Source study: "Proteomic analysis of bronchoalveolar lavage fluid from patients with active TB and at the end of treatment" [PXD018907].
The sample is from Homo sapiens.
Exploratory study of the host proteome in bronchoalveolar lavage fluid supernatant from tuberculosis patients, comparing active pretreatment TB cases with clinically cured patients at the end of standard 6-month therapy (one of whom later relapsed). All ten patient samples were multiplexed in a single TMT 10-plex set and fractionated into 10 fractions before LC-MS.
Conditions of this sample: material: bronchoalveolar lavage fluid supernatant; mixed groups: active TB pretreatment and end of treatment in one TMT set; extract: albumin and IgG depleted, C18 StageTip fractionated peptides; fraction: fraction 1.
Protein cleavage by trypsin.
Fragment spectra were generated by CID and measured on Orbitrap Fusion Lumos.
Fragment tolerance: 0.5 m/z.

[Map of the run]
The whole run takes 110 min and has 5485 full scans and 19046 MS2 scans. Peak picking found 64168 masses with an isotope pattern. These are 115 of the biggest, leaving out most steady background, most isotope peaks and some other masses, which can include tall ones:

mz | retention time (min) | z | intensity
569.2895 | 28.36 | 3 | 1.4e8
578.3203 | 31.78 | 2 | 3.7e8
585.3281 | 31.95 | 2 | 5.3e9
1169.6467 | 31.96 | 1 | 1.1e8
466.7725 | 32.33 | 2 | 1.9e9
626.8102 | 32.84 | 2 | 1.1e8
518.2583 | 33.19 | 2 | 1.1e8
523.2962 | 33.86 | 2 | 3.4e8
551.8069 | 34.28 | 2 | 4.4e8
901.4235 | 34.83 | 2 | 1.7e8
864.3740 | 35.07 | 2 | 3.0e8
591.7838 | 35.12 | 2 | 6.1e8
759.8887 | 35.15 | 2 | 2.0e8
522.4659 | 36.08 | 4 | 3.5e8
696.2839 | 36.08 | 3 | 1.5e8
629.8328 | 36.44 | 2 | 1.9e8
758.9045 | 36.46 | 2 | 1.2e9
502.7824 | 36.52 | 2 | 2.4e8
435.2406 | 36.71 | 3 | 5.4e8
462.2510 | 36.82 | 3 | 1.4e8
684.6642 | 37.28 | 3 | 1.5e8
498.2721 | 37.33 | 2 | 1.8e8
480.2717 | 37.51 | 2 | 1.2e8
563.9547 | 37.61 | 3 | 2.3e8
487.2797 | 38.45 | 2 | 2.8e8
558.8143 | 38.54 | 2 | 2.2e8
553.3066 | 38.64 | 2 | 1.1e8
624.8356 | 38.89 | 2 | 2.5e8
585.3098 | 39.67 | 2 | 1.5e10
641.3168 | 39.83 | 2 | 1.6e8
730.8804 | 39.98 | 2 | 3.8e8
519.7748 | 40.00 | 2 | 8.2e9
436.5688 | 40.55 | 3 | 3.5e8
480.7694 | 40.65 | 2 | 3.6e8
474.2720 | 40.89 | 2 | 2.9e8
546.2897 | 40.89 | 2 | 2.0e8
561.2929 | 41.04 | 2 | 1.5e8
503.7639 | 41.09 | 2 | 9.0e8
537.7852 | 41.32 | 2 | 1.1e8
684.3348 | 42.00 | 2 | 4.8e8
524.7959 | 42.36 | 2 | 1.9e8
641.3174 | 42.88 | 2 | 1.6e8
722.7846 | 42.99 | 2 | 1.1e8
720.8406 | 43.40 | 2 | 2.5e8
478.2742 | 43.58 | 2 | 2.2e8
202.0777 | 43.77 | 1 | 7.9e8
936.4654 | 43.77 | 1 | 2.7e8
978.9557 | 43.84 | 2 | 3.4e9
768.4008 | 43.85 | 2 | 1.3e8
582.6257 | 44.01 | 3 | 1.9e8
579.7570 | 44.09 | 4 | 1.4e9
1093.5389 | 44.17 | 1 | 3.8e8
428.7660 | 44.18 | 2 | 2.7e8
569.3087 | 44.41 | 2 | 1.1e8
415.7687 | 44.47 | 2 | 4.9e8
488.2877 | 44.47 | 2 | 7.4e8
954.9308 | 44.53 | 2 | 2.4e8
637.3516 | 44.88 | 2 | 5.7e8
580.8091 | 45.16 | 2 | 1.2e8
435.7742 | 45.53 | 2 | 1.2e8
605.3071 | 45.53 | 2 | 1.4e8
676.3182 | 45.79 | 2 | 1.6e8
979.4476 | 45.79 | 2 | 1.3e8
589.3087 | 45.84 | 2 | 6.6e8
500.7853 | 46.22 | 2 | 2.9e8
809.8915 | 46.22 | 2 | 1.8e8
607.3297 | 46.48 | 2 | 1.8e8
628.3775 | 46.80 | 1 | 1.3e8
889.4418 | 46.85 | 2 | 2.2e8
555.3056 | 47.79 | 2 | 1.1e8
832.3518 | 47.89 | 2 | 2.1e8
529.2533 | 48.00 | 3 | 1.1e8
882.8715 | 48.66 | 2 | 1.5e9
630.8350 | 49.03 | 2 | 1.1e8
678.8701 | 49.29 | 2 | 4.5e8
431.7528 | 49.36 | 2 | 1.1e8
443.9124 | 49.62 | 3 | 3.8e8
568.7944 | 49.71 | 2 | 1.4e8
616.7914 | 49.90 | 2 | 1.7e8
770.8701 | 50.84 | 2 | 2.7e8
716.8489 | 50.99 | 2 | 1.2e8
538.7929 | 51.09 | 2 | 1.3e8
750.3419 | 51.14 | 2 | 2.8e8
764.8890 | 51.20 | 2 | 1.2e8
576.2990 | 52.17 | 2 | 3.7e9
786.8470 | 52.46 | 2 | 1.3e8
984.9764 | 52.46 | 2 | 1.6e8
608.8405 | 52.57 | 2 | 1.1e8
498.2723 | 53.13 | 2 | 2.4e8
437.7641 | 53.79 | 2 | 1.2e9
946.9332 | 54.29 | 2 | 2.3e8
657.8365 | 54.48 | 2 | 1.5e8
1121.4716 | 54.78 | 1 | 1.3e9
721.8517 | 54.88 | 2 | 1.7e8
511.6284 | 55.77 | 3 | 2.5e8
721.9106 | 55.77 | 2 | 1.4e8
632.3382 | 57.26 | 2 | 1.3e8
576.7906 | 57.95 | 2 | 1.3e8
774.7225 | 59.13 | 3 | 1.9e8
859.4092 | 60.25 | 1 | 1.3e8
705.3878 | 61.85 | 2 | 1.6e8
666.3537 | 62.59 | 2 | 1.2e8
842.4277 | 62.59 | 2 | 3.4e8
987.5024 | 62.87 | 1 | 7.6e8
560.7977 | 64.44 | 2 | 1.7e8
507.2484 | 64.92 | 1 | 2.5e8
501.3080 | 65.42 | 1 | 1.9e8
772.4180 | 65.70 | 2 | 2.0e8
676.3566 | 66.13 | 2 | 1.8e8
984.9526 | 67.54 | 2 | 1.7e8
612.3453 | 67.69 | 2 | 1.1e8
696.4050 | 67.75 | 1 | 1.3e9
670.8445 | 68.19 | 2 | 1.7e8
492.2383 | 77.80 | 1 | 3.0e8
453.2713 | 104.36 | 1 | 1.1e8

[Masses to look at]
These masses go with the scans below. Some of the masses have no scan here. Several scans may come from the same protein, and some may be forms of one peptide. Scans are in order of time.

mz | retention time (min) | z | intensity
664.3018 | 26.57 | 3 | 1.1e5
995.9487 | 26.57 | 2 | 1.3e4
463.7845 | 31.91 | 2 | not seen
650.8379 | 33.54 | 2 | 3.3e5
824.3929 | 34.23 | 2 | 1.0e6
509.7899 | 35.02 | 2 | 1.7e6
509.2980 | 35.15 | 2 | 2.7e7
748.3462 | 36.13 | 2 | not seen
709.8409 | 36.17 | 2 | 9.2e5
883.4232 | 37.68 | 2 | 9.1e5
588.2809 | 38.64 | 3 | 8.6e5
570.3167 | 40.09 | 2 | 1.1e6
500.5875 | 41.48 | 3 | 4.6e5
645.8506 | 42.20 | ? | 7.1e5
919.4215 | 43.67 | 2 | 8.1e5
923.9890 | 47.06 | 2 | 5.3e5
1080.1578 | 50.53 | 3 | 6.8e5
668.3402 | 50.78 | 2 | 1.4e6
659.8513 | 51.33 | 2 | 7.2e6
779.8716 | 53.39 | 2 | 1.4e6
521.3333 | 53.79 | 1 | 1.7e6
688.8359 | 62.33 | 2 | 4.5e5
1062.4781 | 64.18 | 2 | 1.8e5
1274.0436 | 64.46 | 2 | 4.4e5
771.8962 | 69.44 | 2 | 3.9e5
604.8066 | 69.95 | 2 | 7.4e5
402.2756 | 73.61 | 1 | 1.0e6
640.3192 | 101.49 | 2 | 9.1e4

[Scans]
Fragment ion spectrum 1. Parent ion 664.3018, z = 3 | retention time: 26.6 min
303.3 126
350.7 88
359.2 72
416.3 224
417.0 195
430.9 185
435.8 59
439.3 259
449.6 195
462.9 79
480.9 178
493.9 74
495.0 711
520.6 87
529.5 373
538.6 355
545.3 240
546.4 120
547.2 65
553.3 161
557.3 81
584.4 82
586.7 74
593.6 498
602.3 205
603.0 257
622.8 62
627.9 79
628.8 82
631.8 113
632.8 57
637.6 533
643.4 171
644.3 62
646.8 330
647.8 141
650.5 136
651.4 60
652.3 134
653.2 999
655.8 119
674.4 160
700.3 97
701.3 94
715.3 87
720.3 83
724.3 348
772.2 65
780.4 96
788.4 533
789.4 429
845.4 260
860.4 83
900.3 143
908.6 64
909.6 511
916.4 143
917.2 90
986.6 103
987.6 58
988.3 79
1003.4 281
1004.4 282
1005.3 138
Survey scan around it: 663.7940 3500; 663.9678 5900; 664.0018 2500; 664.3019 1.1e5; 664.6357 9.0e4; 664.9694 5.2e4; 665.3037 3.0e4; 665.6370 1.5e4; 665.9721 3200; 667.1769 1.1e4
Hits:
#1 (+229.16)-HADM(+15.99)C(+57.02)QSQNEELQR, very strong
From: Afamin (AFM, P43652)
Fragment annotation: 303.3 y_2+ | 350.7 b_4++ | 416.3 y_3+ | 430.9 b_5++ | 495.0 b_6++ | 538.6 b_7++ | 545.3 y_4+ | 553.3 b_3+ | 602.3 b_8++ | 674.4 y_5+ | 700.3 b_4+ | 720.3 y_11++ | 724.3 b_10++ | 788.4 y_6+ | 860.4 b_5+ | 916.4 y_7+ | 988.3 b_6+ | 1003.4 y_8+

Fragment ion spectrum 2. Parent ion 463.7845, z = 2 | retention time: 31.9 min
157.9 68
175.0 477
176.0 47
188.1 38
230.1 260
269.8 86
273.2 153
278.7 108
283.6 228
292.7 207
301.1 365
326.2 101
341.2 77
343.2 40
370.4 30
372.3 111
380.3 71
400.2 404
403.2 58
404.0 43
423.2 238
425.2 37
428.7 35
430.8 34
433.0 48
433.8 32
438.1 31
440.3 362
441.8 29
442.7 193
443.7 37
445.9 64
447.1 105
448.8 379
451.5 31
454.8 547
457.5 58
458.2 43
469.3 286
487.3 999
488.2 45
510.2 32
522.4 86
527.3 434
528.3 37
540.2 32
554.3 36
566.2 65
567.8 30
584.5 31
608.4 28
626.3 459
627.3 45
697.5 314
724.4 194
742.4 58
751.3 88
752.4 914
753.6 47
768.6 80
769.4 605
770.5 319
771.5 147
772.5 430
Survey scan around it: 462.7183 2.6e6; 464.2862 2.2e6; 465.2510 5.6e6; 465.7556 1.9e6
Hits:
#1 (+229.16)-AVSPPAR, very strong
From: Cysteine-rich secretory protein 3 (CRISP3, P54108)
Fragment annotation: 175.0 y_1+ | 273.2 a_1+ | 301.1 b_1+ | 326.2 y_3-NH3+ | 343.2 y_3+ | 372.3 a_2+ | 400.2 b_2+ | 423.2 y_4-NH3+ | 440.3 y_4+ | 454.8 precursor-H2O++ | 469.3 b_3-H2O+ | 487.3 b_3+ | 488.2 b_3+ M+1 | 510.2 y_5-NH3+ | 527.3 y_5+ | 528.3 y_5+ M+1 | 566.2 b_4-H2O+ | 608.4 y_6-H2O+ | 626.3 y_6+ | 627.3 y_6+ M+1 | 724.4 a_6+ | 752.4 b_6+

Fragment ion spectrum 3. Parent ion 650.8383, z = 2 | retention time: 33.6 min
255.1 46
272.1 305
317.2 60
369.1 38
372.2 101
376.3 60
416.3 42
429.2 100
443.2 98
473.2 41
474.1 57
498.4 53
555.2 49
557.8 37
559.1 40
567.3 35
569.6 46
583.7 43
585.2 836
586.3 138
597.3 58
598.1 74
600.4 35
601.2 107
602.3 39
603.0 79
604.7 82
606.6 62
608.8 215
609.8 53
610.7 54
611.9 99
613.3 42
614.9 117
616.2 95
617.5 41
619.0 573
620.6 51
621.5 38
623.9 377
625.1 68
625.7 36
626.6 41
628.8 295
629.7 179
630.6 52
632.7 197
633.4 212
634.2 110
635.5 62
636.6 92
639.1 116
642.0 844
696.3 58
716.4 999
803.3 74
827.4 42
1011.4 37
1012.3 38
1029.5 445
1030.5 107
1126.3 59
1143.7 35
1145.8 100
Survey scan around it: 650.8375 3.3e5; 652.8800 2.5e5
Hits:
#1 (+229.16)-SVGQDSPEPR, very strong
From: Plexin domain-containing protein 2 (PLXDC2, Q6UX71)
Fragment annotation: 255.1 y_2-NH3+ | 272.1 y_2+ | 317.2 b_1+ | 416.3 b_2+ | 443.2 y_8++ | 473.2 b_3+ | 567.3 y_5-H2O+ | 585.2 y_5+ | 586.3 y_5+ M+1 | 601.2 b_4+ | 602.3 b_4+ M+1 | 642.0 precursor-H2O++ | 716.4 b_5+ | 803.3 b_6+ | 1011.4 b_8-H2O+ | 1029.5 b_8+ | 1030.5 b_8+ M+1

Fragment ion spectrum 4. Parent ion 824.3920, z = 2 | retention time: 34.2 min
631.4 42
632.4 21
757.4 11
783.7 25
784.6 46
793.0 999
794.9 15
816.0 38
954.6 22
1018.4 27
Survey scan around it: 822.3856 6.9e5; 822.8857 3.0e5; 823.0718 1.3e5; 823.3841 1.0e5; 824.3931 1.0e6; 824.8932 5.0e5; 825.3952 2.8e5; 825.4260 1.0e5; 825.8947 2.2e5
Hits:
#1 (+229.16)-TANDM(+15.99)IHAENMR, weak
From: Moesin (MSN, P26038), if the peptide is right
Fragment annotation: 631.4 b_4+ | 632.4 b_4+ M+1 | 757.4 y_6+

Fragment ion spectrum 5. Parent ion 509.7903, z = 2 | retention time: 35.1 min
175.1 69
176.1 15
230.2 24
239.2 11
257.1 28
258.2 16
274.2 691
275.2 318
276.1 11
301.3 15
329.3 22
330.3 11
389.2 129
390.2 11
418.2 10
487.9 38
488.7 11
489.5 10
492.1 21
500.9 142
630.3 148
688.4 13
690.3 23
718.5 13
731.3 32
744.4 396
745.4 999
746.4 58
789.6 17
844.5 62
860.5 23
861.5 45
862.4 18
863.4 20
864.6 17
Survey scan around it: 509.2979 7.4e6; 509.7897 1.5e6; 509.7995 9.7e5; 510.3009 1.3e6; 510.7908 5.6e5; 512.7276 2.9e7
Hits:
#1 (+229.16)-VTAQ(+0.98)DVR, very strong
From: Moesin (MSN, P26038)
Fragment annotation: 175.1 y_1+ | 257.1 y_2-NH3+ | 274.2 y_2+ | 329.3 b_1+ | 389.2 y_3+ | 390.2 y_3+ M+1 | 500.9 precursor-H2O++ | 630.3 b_4+ | 690.3 y_6+ | 745.4 b_5+ | 746.4 b_5+ M+1 | 844.5 b_6+

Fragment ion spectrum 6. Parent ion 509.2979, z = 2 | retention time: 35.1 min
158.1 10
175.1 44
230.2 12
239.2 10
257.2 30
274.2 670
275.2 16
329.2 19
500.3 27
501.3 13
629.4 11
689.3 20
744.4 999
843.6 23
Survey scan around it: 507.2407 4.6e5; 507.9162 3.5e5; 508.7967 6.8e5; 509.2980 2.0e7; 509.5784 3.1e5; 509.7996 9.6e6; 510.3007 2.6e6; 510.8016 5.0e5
Relative to scan 5, this peptide measures about 0.98 Da lighter. Shared peaks include that scan's b_1+, y_1+ and y_2+.
Hits:
#1 (+229.16)-VTAQDVR, very strong
From: Moesin (MSN, P26038)
Fragment annotation: 175.1 y_1+ | 257.2 y_2-NH3+ | 274.2 y_2+ | 329.2 b_1+ | 629.4 b_4+ | 744.4 b_5+ | 843.6 b_6+

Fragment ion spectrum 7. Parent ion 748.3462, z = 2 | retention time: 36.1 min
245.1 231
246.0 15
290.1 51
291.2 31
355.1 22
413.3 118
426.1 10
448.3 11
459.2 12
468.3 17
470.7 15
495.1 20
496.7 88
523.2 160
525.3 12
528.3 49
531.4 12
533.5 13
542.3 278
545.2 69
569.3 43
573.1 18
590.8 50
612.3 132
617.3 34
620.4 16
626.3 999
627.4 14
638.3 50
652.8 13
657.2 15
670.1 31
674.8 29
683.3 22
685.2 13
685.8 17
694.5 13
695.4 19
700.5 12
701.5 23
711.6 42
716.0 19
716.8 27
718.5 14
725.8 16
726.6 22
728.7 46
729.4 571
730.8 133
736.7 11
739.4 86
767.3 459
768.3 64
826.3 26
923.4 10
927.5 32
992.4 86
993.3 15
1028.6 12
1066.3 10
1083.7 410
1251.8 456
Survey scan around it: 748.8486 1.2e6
Hits:
#1 (+229.16)-THTC(+57.02)PPC(+57.02)PAPE, very strong
From: Immunoglobulin gamma-1 heavy chain (P0DOX5) (or a close relative)
Fragment annotation: 245.1 y_2+ | 413.3 y_4+ | 542.3 b_7++ | 569.3 b_3+ | 626.3 b_9++ | 701.5 a_4+ | 711.6 b_4-H2O+ | 729.4 b_4+ | 739.4 precursor-H2O++ | 767.3 y_7+ | 768.3 y_7+ M+1 | 826.3 b_5+ | 927.5 y_8+ | 1083.7 b_7+ | 1251.8 b_9+

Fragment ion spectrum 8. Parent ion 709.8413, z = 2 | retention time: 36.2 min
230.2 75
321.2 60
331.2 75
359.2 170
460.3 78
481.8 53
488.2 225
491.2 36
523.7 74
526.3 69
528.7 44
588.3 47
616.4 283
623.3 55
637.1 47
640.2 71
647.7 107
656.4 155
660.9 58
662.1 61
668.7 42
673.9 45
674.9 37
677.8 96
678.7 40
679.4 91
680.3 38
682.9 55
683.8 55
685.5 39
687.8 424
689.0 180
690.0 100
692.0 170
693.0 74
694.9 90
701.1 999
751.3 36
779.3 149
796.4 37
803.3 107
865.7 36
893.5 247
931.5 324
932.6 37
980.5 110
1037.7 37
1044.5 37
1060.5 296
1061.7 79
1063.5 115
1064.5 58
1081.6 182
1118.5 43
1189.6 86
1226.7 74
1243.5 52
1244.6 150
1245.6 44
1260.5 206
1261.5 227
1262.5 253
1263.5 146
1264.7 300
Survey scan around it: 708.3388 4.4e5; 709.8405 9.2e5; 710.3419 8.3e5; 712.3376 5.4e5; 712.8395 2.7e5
Hits:
#1 (+229.16)-EEQYNSTYR, very strong
From: Immunoglobulin gamma-1 heavy chain (P0DOX5) (or a close relative)
Fragment annotation: 321.2 y_2-NH3+ | 331.2 a_1+ | 359.2 b_1+ | 460.3 a_2+ | 488.2 b_2+ | 526.3 y_4+ | 588.3 a_3+ | 616.4 b_3+ | 623.3 y_5-NH3+ | 701.1 precursor-H2O++ | 779.3 b_4+ | 803.3 y_6+ | 893.5 b_5+ | 931.5 y_7+ | 932.6 y_7+ M+1 | 980.5 b_6+ | 1060.5 y_8+ | 1063.5 b_7-H2O+ | 1081.6 b_7+ | 1226.7 b_8-H2O+ | 1244.6 b_8+ | 1245.6 b_8+ M+1

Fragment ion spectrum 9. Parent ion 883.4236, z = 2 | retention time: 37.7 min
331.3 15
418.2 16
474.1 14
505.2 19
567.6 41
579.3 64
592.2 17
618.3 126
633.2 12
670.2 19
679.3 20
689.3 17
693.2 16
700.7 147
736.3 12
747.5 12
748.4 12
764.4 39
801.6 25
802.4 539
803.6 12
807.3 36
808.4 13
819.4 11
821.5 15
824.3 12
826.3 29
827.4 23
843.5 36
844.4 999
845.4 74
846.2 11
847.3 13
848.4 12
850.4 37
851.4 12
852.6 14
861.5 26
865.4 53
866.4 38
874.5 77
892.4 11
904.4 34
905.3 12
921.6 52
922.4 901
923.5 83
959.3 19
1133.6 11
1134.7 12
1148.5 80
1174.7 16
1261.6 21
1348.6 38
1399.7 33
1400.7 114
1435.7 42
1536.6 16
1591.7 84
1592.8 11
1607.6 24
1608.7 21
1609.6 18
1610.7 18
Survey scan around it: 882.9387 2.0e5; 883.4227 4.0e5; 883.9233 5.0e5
Hits:
#1 (+229.16)-TSSSSQDPESLQDR, very strong
From: Plasma protease C1 inhibitor (SERPING1, P05155)
Fragment annotation: 618.3 y_5+ | 679.3 b_5+ | 807.3 b_6+ | 808.4 b_6+ M+1 | 826.3 y_7-H2O+ | 844.4 y_7+ | 845.4 y_7+ M+1 | 874.5 precursor-H2O++ | 904.4 b_7-H2O+ | 905.3 b_7-H2O+ M+1 | 922.4 b_7+ | 923.5 b_7+ M+1 | 1148.5 b_9+ | 1261.6 y_11+ | 1435.7 y_13+ | 1591.7 b_13+ | 1592.8 b_13+ M+1

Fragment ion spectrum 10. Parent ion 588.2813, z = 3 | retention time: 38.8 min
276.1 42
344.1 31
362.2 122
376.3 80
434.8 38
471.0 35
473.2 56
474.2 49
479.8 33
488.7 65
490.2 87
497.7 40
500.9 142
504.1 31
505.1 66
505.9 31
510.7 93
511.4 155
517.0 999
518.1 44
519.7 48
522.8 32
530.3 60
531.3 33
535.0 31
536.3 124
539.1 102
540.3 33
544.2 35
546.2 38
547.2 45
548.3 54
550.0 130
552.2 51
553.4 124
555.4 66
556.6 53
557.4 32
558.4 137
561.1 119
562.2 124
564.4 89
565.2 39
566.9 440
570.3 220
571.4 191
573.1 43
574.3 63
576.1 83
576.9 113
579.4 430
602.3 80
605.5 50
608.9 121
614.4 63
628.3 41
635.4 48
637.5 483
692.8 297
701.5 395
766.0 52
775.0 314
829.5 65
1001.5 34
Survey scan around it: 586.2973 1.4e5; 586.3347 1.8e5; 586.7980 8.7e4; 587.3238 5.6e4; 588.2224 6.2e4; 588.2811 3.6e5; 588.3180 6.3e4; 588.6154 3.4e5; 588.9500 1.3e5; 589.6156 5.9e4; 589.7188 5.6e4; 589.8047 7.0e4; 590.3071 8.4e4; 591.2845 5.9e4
Hits:
#1 DVM(+15.99)QGTDEHVVC(+57.02)K(+229.16), very strong
From: Immunoglobulin heavy constant mu (IGHM, P01871)
Fragment annotation: 362.2 b_3+ | 376.3 y_1+ | 473.2 b_4-NH3+ | 490.2 b_4+ | 500.9 y_6++ | 517.0 y_11+++ | 530.3 b_5-NH3+ | 536.3 y_2+ | 547.2 b_5+ | 558.4 y_7++ | 608.9 y_8++ | 614.4 b_11++ | 635.4 y_3+ | 637.5 y_9++ | 701.5 y_10++ | 775.0 y_11++

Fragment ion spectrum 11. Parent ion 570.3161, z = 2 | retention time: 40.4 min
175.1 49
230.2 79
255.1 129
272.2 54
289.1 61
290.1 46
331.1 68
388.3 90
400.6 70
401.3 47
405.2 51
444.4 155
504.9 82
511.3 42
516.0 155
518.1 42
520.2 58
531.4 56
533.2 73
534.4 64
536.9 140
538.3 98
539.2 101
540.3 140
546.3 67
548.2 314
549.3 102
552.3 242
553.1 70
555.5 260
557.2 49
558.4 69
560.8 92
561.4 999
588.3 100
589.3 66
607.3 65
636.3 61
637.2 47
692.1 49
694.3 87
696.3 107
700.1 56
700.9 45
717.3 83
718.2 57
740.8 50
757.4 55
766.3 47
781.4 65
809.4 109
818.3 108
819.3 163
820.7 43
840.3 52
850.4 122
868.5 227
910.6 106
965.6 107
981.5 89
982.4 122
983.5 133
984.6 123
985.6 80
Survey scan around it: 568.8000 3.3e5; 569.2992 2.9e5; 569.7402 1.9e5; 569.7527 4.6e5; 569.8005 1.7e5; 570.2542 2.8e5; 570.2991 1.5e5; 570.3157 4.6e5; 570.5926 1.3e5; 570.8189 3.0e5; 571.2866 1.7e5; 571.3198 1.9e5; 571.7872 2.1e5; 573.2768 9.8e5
Hits:
#1 (+229.16)-TLYSSSPR, very strong
From: Plasma protease C1 inhibitor (SERPING1, P05155)
Fragment annotation: 175.1 y_1+ | 255.1 y_2-NH3+ | 272.2 y_2+ | 331.1 b_1+ | 444.4 b_2+ | 533.2 y_5+ | 561.4 precursor-H2O++ | 607.3 b_3+ | 694.3 b_4+ | 696.3 y_6+ | 781.4 b_5+ | 809.4 y_7+ | 850.4 b_6-H2O+ | 868.5 b_6+ | 965.6 b_7+

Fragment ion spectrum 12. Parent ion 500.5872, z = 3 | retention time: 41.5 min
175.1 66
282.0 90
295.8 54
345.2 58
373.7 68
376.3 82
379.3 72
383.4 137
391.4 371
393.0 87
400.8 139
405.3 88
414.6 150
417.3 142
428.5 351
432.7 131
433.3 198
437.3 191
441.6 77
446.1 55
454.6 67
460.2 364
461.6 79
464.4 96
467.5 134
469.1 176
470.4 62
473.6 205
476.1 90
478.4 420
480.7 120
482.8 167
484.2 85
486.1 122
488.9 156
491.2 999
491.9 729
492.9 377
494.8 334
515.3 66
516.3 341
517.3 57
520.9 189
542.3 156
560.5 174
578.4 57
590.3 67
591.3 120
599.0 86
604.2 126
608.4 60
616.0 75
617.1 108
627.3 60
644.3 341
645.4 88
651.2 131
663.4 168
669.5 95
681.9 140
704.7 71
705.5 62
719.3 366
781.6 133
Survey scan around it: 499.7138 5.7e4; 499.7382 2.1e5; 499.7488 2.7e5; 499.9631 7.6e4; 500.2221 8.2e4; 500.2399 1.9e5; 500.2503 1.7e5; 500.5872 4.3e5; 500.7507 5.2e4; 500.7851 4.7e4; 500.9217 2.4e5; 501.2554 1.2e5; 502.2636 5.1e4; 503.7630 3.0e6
Hits:
#1 (+229.16)-DDMQHQVLER, very strong
From: Dedicator of cytokinesis protein 2 (DOCK2, Q92608)
Fragment annotation: 175.1 y_1+ | 345.2 b_1+ | 391.4 y_6++ | 417.3 y_3+ | 428.5 b_5++ | 460.2 b_2+ | 494.8 precursor-H2O+++ | 516.3 y_4+ | 517.3 y_4+ M+1 | 520.9 y_8++ | 542.3 b_7++ | 578.4 y_9++ | 591.3 b_3+ | 599.0 b_8++ | 627.3 y_5-NH3+ | 644.3 y_5+ | 645.4 y_5+ M+1 | 663.4 b_9++ | 719.3 b_4+

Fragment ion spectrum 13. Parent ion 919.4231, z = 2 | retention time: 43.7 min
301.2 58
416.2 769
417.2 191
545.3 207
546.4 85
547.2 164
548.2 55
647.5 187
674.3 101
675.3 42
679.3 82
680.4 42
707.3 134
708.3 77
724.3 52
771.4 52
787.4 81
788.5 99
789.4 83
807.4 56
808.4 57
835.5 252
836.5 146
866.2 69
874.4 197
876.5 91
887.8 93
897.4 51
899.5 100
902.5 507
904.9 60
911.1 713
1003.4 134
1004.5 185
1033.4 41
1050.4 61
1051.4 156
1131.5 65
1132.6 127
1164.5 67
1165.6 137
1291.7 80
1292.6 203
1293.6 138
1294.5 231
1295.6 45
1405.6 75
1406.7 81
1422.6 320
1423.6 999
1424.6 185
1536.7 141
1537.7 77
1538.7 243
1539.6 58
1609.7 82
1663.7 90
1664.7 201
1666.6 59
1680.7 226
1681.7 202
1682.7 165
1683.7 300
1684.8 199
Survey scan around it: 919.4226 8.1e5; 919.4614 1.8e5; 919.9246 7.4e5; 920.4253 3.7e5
Relative to scan 1, the neutral mass is about 153.05 Da lighter. The peaks in common include scan 1's y_4+, y_5+, y_6+ and y_8+. Moved by the same mass: that scan's b_4+ to 547.2 (b_3+ here), b_5+ to 707.3 (b_4+ here), b_6+ to 835.5 (b_5+ here).
Hits:
#1 (+229.16)-ADMC(+57.02)QSQNEELQR, very strong
From: Afamin (AFM, P43652)
Fragment annotation: 301.2 b_1+ | 416.2 y_3+ or b_2+ | 545.3 y_4+ | 546.4 y_4+ M+1 | 547.2 b_3+ | 548.2 b_3+ M+1 | 674.3 y_5+ | 675.3 y_5+ M+1 | 679.3 a_4+ | 707.3 b_4+ | 708.3 b_4+ M+1 | 771.4 y_6-NH3+ | 788.5 y_6+ | 807.4 a_5+ | 835.5 b_5+ | 836.5 b_5+ M+1 | 1003.4 y_8+ | 1033.4 b_7-NH3+ | 1050.4 b_7+ | 1131.5 y_9+ | 1164.5 b_8+ | 1291.7 y_10+ | 1293.6 b_9+ | 1422.6 y_11+ | 1663.7 b_12+

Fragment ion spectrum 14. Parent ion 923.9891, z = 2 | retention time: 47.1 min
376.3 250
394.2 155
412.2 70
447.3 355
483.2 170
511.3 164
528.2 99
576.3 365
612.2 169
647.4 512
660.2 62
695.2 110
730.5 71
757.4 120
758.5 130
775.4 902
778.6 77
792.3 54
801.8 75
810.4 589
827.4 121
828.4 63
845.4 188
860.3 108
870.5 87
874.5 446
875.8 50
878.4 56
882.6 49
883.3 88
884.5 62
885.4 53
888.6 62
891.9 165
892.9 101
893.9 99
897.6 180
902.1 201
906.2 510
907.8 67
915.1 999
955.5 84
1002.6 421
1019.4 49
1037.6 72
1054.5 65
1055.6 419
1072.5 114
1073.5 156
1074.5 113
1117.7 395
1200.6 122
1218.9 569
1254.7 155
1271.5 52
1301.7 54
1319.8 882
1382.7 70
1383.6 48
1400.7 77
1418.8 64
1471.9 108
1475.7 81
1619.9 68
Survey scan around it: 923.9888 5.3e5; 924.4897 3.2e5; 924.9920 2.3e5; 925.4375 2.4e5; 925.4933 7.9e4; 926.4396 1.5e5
Hits:
#1 QVGSGVTTDQVQAEAK(+229.16), very strong
From: Immunoglobulin heavy constant mu (IGHM, P01871) (or a close relative)
Fragment annotation: 376.3 y_1+ | 412.2 b_5-NH3+ | 447.3 y_2+ | 511.3 b_6-NH3+ | 528.2 b_6+ | 576.3 y_3+ | 612.2 b_7-NH3+ | 647.4 y_4+ | 730.5 b_8+ | 757.4 y_5-H2O+ | 758.5 y_5-NH3+ | 775.4 y_5+ | 810.4 y_14++ | 827.4 b_9-H2O+ | 845.4 b_9+ | 874.5 y_6+ | 915.1 precursor-H2O++ | 955.5 b_10-H2O+ | 1002.6 y_7+ | 1054.5 b_11-H2O+ | 1072.5 b_11+ | 1117.7 y_8+ | 1200.6 b_12+ | 1218.9 y_9+ | 1271.5 b_13+ | 1301.7 y_10-H2O+ | 1319.8 y_10+ | 1382.7 b_14-H2O+ | 1400.7 b_14+ | 1418.8 y_11+ | 1475.7 y_12+ | 1619.9 y_14+

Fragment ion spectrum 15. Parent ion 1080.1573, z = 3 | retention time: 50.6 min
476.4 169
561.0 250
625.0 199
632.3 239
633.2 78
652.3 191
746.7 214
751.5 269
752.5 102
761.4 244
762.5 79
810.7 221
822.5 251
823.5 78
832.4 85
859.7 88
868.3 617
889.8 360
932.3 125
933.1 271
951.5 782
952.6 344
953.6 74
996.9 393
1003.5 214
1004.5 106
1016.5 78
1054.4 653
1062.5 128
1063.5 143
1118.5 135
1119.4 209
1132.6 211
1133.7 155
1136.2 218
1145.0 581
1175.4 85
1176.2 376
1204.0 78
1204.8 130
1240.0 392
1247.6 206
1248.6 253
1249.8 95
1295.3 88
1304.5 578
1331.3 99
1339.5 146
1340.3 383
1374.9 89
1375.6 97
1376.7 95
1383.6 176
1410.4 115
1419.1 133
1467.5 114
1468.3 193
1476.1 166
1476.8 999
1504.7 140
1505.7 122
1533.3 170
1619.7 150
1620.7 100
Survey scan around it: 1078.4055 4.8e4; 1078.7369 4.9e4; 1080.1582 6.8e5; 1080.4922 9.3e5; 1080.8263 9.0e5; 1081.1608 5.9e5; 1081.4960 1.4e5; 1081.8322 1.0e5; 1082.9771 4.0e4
Hits:
#1 (+229.16)-STPHVAEPAENEQDEQDENGAEASADLR, very strong
From: Moesin (MSN, P26038)
Fragment annotation: 476.4 b_7++ | 625.0 b_10++ | 632.3 y_6+ | 633.2 y_6+ M+1 | 652.3 b_4+ | 746.7 b_12++ | 751.5 b_5+ | 752.5 b_5+ M+1 | 761.4 y_7+ | 762.5 y_7+ M+1 | 810.7 y_15++ or b_13++ | 822.5 b_6+ | 823.5 b_6+ M+1 | 832.4 y_8+ | 868.3 b_14++ | 932.3 b_15++ | 951.5 b_7+ | 952.6 b_7+ M+1 | 996.9 b_16++ | 1003.5 y_10+ | 1004.5 y_10+ M+1 | 1054.4 b_17++ | 1118.5 b_18++ | 1132.6 y_11+ | 1133.7 y_11+ M+1 | 1175.4 b_19++ | 1204.0 b_20++ | 1240.0 b_21++ | 1247.6 y_12+ | 1248.6 b_10+ | 1249.8 b_10+ M+1 | 1295.3 b_22-H2O++ | 1304.5 b_22++ | 1339.5 b_23++ | 1375.6 y_13+ | 1376.7 y_13+ M+1 | 1383.6 b_24++ | 1476.1 b_26++ | 1504.7 y_14+ | 1505.7 y_14+ M+1 | 1619.7 y_15+ | 1620.7 y_15+ M+1

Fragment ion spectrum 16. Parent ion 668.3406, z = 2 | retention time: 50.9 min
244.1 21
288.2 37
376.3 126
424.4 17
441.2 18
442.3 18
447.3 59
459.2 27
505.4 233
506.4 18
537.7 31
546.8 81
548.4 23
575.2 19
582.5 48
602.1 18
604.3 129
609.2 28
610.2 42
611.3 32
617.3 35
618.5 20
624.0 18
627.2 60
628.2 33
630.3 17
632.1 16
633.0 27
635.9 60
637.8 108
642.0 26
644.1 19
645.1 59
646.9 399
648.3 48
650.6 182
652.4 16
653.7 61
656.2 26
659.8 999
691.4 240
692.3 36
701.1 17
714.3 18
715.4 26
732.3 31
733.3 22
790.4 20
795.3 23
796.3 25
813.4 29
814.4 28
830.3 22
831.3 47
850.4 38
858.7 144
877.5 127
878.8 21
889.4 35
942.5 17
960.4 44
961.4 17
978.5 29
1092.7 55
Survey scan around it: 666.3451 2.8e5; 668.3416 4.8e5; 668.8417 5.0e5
Hits:
#1 NEGGTWSVEK(+229.16), very strong
From: Methanethiol oxidase (SELENBP1, Q13228)
Fragment annotation: 244.1 b_2+ | 376.3 y_1+ | 459.2 b_5+ | 505.4 y_2+ | 506.4 y_2+ M+1 | 546.8 y_8++ | 604.3 y_3+ | 617.3 a_6+ | 627.2 b_6-H2O+ | 645.1 b_6+ | 659.8 precursor-H2O++ | 691.4 y_4+ | 692.3 y_4+ M+1 | 715.4 b_7-NH3+ | 732.3 b_7+ | 813.4 b_8-H2O+ | 831.3 b_8+ | 877.5 y_5+ | 978.5 y_6+ | 1092.7 y_8+

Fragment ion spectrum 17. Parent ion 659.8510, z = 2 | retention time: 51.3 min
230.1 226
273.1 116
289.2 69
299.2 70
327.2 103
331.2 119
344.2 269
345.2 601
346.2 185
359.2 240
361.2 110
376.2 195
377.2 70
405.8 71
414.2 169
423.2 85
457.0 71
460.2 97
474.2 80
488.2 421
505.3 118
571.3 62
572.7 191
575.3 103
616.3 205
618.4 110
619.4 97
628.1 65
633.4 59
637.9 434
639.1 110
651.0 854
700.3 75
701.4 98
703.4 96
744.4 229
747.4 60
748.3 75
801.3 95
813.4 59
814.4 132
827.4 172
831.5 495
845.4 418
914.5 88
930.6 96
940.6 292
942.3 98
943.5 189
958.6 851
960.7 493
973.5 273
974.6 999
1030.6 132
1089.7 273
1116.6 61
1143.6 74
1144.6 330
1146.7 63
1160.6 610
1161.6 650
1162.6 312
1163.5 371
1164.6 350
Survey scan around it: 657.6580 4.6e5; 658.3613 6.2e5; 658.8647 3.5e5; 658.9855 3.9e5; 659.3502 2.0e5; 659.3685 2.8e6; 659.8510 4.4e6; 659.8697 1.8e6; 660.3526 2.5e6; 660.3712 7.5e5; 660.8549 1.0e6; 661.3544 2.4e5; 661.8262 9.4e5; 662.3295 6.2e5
Hits:
#1 (+229.16)-EEQQTIWR, very strong
From: Macrophage mannose receptor 1 (MRC1, P22897)
Fragment annotation: 331.2 a_1+ | 344.2 y_2-NH3+ | 359.2 b_1+ | 361.2 y_2+ | 460.2 a_2+ | 474.2 y_3+ | 488.2 b_2+ | 575.3 y_4+ | 616.3 b_3+ | 651.0 precursor-H2O++ | 703.4 y_5+ | 744.4 b_4+ | 813.4 y_6-H2O+ | 814.4 y_6-NH3+ | 827.4 b_5-H2O+ | 831.5 y_6+ | 845.4 b_5+ | 958.6 b_6+ | 960.7 y_7+ | 1116.6 a_7+ | 1144.6 b_7+

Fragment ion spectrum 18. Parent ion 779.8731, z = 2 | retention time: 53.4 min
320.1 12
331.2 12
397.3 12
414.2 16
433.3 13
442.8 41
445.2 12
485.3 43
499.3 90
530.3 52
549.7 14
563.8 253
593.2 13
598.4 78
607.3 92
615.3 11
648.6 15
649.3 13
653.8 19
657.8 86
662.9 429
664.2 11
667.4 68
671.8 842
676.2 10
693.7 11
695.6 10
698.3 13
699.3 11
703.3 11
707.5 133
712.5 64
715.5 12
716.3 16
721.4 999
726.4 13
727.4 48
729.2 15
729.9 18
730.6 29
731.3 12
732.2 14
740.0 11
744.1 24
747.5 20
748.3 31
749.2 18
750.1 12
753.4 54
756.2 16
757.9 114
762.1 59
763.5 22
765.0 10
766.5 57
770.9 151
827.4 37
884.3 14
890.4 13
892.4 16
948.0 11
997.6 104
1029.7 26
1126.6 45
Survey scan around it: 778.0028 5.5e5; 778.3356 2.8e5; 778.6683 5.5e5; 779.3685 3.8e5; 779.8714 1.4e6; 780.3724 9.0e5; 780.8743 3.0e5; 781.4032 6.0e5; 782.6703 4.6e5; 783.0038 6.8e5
Hits:
#1 (+229.16)-GQDHC(+57.02)GIESEVV, very strong
From: Cathepsin B (CTSB, P07858)
Fragment annotation: 442.8 b_6++ | 499.3 b_7++ | 530.3 b_3+ | 563.8 b_8++ or y_10-H2O++ | 607.3 b_9++ | 662.9 b_10-H2O++ | 667.4 b_4+ | 671.8 b_10++ | 721.4 b_11++ | 770.9 precursor-H2O++ | 827.4 b_5+ | 997.6 b_7+ | 1126.6 b_8+

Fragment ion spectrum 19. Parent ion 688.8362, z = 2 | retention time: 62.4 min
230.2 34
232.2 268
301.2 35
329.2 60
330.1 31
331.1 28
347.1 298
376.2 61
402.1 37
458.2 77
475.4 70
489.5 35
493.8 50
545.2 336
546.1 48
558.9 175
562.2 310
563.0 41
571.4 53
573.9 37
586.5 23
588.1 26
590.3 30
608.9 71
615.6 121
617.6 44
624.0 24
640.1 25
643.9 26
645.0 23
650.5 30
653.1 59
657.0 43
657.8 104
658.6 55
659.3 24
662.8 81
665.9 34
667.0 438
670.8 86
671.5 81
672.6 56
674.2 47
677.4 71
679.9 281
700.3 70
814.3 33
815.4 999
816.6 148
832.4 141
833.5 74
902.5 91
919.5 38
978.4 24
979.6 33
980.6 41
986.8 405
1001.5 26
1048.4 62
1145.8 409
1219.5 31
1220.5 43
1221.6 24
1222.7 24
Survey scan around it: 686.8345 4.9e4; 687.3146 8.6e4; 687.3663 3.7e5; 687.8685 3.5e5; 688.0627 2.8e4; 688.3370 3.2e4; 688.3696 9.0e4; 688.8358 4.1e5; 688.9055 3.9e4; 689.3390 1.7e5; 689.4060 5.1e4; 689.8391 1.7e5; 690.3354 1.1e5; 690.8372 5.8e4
Hits: unassigned

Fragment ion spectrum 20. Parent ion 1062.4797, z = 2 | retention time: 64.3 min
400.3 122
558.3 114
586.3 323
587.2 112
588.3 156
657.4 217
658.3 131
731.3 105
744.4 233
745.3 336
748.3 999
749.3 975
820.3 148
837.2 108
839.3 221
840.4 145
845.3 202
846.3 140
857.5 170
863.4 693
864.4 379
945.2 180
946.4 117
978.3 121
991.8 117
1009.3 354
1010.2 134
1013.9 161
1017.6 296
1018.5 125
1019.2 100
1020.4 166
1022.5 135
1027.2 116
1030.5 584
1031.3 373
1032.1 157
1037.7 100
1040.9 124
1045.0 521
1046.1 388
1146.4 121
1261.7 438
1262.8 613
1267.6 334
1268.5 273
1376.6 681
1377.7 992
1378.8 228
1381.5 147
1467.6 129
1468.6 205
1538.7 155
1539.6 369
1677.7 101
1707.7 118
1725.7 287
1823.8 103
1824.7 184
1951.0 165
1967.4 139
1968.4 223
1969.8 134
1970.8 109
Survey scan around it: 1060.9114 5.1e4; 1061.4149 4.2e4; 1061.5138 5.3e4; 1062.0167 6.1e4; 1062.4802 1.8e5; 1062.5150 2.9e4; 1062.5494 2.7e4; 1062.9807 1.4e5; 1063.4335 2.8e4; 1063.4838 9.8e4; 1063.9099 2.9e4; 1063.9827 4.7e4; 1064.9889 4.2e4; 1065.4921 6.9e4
Hits:
#1 (+229.16)-AVGEASIC(+57.02)EDDWNSGER, very strong
From: Immunoglobulin heavy constant mu (IGHM, P01871)
Fragment annotation: 400.3 b_2+ | 558.3 a_4+ | 586.3 b_4+ | 587.2 b_4+ M+1 | 657.4 b_5+ | 731.3 y_6-NH3+ | 744.4 b_6+ | 748.3 y_6+ | 839.3 b_7-H2O+ | 840.4 b_7-H2O+ M+1 | 845.3 y_7-H2O+ | 846.3 y_7-H2O+ M+1 | 857.5 b_7+ | 863.4 y_7+ | 864.4 y_7+ M+1 | 978.3 y_8+ | 1017.6 b_8+ | 1018.5 b_8+ M+1 | 1146.4 b_9+ | 1261.7 b_10+ | 1267.6 y_10+ | 1268.5 y_10+ M+1 | 1376.6 b_11+ | 1467.6 y_12+ | 1538.7 y_13+ | 1707.7 y_15-NH3+ | 1823.8 y_16+

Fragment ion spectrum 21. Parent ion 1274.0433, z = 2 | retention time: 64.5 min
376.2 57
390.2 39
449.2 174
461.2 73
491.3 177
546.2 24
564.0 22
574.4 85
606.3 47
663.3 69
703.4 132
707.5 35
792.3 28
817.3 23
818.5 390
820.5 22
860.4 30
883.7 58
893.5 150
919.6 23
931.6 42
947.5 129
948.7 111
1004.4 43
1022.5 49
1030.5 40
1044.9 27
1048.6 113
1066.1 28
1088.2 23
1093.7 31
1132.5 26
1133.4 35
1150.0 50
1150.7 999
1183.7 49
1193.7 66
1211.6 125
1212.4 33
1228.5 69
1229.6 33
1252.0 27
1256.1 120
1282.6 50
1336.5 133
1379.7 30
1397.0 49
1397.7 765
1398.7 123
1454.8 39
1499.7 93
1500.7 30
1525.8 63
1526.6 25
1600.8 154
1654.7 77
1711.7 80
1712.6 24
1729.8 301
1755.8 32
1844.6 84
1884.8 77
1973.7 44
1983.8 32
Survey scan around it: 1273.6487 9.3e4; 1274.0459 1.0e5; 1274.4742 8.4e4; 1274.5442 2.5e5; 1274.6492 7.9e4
Hits:
#1 (+229.16)-C(+57.02)ALEDETYADGAETEVDC(+57.02)NR, very strong
From: Follistatin-related protein 1 (FSTL1, Q12841)
Fragment annotation: 390.2 b_1+ | 449.2 y_3+ | 461.2 b_2+ | 574.4 b_3+ | 663.3 y_5+ | 703.4 b_4+ | 792.3 y_6+ | 818.5 b_5+ | 893.5 y_7+ | 919.6 a_6+ | 947.5 b_6+ | 1004.4 y_8-H2O+ | 1022.5 y_8+ | 1030.5 b_7-H2O+ | 1048.6 b_7+ | 1093.7 y_9+ | 1132.5 y_10-H2O+ | 1133.4 y_10-NH3+ | 1150.7 y_10+ | 1183.7 a_8+ | 1193.7 b_8-H2O+ | 1211.6 b_8+ | 1212.4 b_8+ M+1 | 1282.6 b_9+ | 1336.5 y_12+ | 1379.7 b_10-H2O+ | 1397.7 b_10+ | 1398.7 b_10+ M+1 | 1454.8 b_11+ | 1499.7 y_13+ | 1500.7 y_13+ M+1 | 1525.8 b_12+ | 1526.6 b_12+ M+1 | 1600.8 y_14+ | 1654.7 b_13+ | 1711.7 y_15-H2O+ | 1729.8 y_15+ | 1755.8 b_14+ | 1844.6 y_16+ | 1884.8 b_15+ | 1973.7 y_17+ | 1983.8 b_16+

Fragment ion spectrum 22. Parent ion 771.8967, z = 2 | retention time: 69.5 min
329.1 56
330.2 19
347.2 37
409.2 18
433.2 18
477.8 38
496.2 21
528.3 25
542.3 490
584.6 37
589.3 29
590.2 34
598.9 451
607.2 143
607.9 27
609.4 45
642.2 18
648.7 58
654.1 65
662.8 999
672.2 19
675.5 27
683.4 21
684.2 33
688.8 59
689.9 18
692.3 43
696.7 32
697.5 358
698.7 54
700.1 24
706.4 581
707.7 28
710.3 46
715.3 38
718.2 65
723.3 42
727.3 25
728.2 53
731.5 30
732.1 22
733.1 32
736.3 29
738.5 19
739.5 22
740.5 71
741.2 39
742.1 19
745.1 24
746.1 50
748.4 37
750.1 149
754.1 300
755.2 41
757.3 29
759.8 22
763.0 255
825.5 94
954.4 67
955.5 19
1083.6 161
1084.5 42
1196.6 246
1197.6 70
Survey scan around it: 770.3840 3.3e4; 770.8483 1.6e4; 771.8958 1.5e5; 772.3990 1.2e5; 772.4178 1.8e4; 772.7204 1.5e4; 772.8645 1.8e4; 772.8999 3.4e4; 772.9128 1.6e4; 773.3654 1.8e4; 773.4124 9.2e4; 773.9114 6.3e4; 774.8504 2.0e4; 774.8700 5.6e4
Hits:
#1 (+229.16)-HELTDEELQSL, very strong
From: Afamin (AFM, P43652)
Fragment annotation: 329.1 y_3-H2O+ | 347.2 y_3+ | 496.2 b_2+ | 542.3 b_7++ | 589.3 y_5+ | 598.9 b_8++ | 609.4 b_3+ | 662.8 b_9++ | 692.3 b_4-H2O+ | 697.5 b_10-H2O++ | 706.4 b_10++ | 710.3 b_4+ | 763.0 precursor-H2O++ | 825.5 b_5+ | 954.4 b_6+ | 955.5 b_6+ M+1 | 1083.6 b_7+ | 1084.5 b_7+ M+1 | 1196.6 b_8+ | 1197.6 b_8+ M+1

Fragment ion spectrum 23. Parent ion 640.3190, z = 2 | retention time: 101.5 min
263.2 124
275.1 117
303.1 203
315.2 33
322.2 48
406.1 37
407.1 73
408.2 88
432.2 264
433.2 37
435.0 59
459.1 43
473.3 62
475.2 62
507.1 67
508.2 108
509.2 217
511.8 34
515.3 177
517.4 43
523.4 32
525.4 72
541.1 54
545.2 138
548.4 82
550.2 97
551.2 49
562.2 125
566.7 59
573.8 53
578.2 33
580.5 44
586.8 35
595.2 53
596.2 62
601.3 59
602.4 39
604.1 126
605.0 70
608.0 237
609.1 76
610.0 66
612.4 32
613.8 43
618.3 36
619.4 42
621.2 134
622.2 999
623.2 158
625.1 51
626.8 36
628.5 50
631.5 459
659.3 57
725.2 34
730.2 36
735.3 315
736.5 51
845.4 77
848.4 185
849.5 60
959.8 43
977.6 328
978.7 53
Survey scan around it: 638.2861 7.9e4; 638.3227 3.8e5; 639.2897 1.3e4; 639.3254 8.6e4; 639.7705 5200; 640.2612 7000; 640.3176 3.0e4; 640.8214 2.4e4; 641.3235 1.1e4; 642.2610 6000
Hits: unassigned

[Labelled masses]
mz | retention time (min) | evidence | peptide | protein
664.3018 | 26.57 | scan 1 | (+229.16)-HADM(+15.99)C(+57.02)QSQNEELQR | AFM
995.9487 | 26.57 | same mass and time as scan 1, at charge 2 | (+229.16)-HADM(+15.99)C(+57.02)QSQNEELQR | AFM
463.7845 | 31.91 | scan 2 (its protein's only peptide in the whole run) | (+229.16)-AVSPPAR | CRISP3 (rests on one peptide)
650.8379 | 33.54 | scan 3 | (+229.16)-SVGQDSPEPR | PLXDC2
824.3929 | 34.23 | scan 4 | (+229.16)-TANDM(+15.99)IHAENMR (uncertain) | MSN, if the peptide is right
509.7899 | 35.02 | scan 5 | (+229.16)-VTAQ(+0.98)DVR | MSN
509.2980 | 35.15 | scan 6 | (+229.16)-VTAQDVR | MSN
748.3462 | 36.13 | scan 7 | (+229.16)-THTC(+57.02)PPC(+57.02)PAPE | Immunoglobulin gamma-1 heavy chain (P0DOX5) (or a close relative)
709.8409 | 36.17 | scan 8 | (+229.16)-EEQYNSTYR | Immunoglobulin gamma-1 heavy chain (P0DOX5) (or a close relative)
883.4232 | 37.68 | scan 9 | (+229.16)-TSSSSQDPESLQDR | SERPING1
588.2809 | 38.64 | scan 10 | DVM(+15.99)QGTDEHVVC(+57.02)K(+229.16) | IGHM
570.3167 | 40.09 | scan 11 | (+229.16)-TLYSSSPR | SERPING1
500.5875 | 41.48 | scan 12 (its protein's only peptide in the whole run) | (+229.16)-DDMQHQVLER | DOCK2 (rests on one peptide)
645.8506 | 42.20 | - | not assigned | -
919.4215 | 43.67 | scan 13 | (+229.16)-ADMC(+57.02)QSQNEELQR | AFM
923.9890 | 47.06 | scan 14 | QVGSGVTTDQVQAEAK(+229.16) | IGHM (or a close relative)
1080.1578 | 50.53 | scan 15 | (+229.16)-STPHVAEPAENEQDEQDENGAEASADLR | MSN
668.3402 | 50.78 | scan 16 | NEGGTWSVEK(+229.16) | SELENBP1
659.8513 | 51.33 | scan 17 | (+229.16)-EEQQTIWR | MRC1
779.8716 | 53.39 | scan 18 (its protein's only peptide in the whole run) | (+229.16)-GQDHC(+57.02)GIESEVV | CTSB (rests on one peptide)
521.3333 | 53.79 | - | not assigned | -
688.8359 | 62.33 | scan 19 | not assigned | -
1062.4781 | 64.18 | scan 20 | (+229.16)-AVGEASIC(+57.02)EDDWNSGER | IGHM
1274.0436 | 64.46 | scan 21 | (+229.16)-C(+57.02)ALEDETYADGAETEVDC(+57.02)NR | FSTL1
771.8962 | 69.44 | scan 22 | (+229.16)-HELTDEELQSL | AFM
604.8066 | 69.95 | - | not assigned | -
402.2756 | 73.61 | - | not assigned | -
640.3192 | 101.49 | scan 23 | not assigned | -

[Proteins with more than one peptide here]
- Scans 1, 13 and 22: 3 peptides of Afamin (AFM, P43652). These scans cover residues 532-545 and 559-569 of its 599 residues.
- Scans 5, 6 and 15: 2 peptides of Moesin (MSN, P26038). These scans cover residues 65-71 and 468-495 of its 577 residues. Scan 4 may belong here too.
- Scans 7 and 8: 2 peptides of Immunoglobulin gamma-1 heavy chain (P0DOX5). These scans cover residues 225-235 and 295-303 of its 449 residues. Each could also come from a close relative.
- Scans 9 and 11: 2 peptides of Plasma protease C1 inhibitor (SERPING1, P05155). These scans cover residues 27-40 and 242-249 of its 500 residues.
- Scans 10, 14 and 20: 3 peptides of Immunoglobulin heavy constant mu (IGHM, P01871). These scans cover residues 77-89, 154-169 and 284-300 of its 474 residues. 1 of the peptides could also come from a close relative.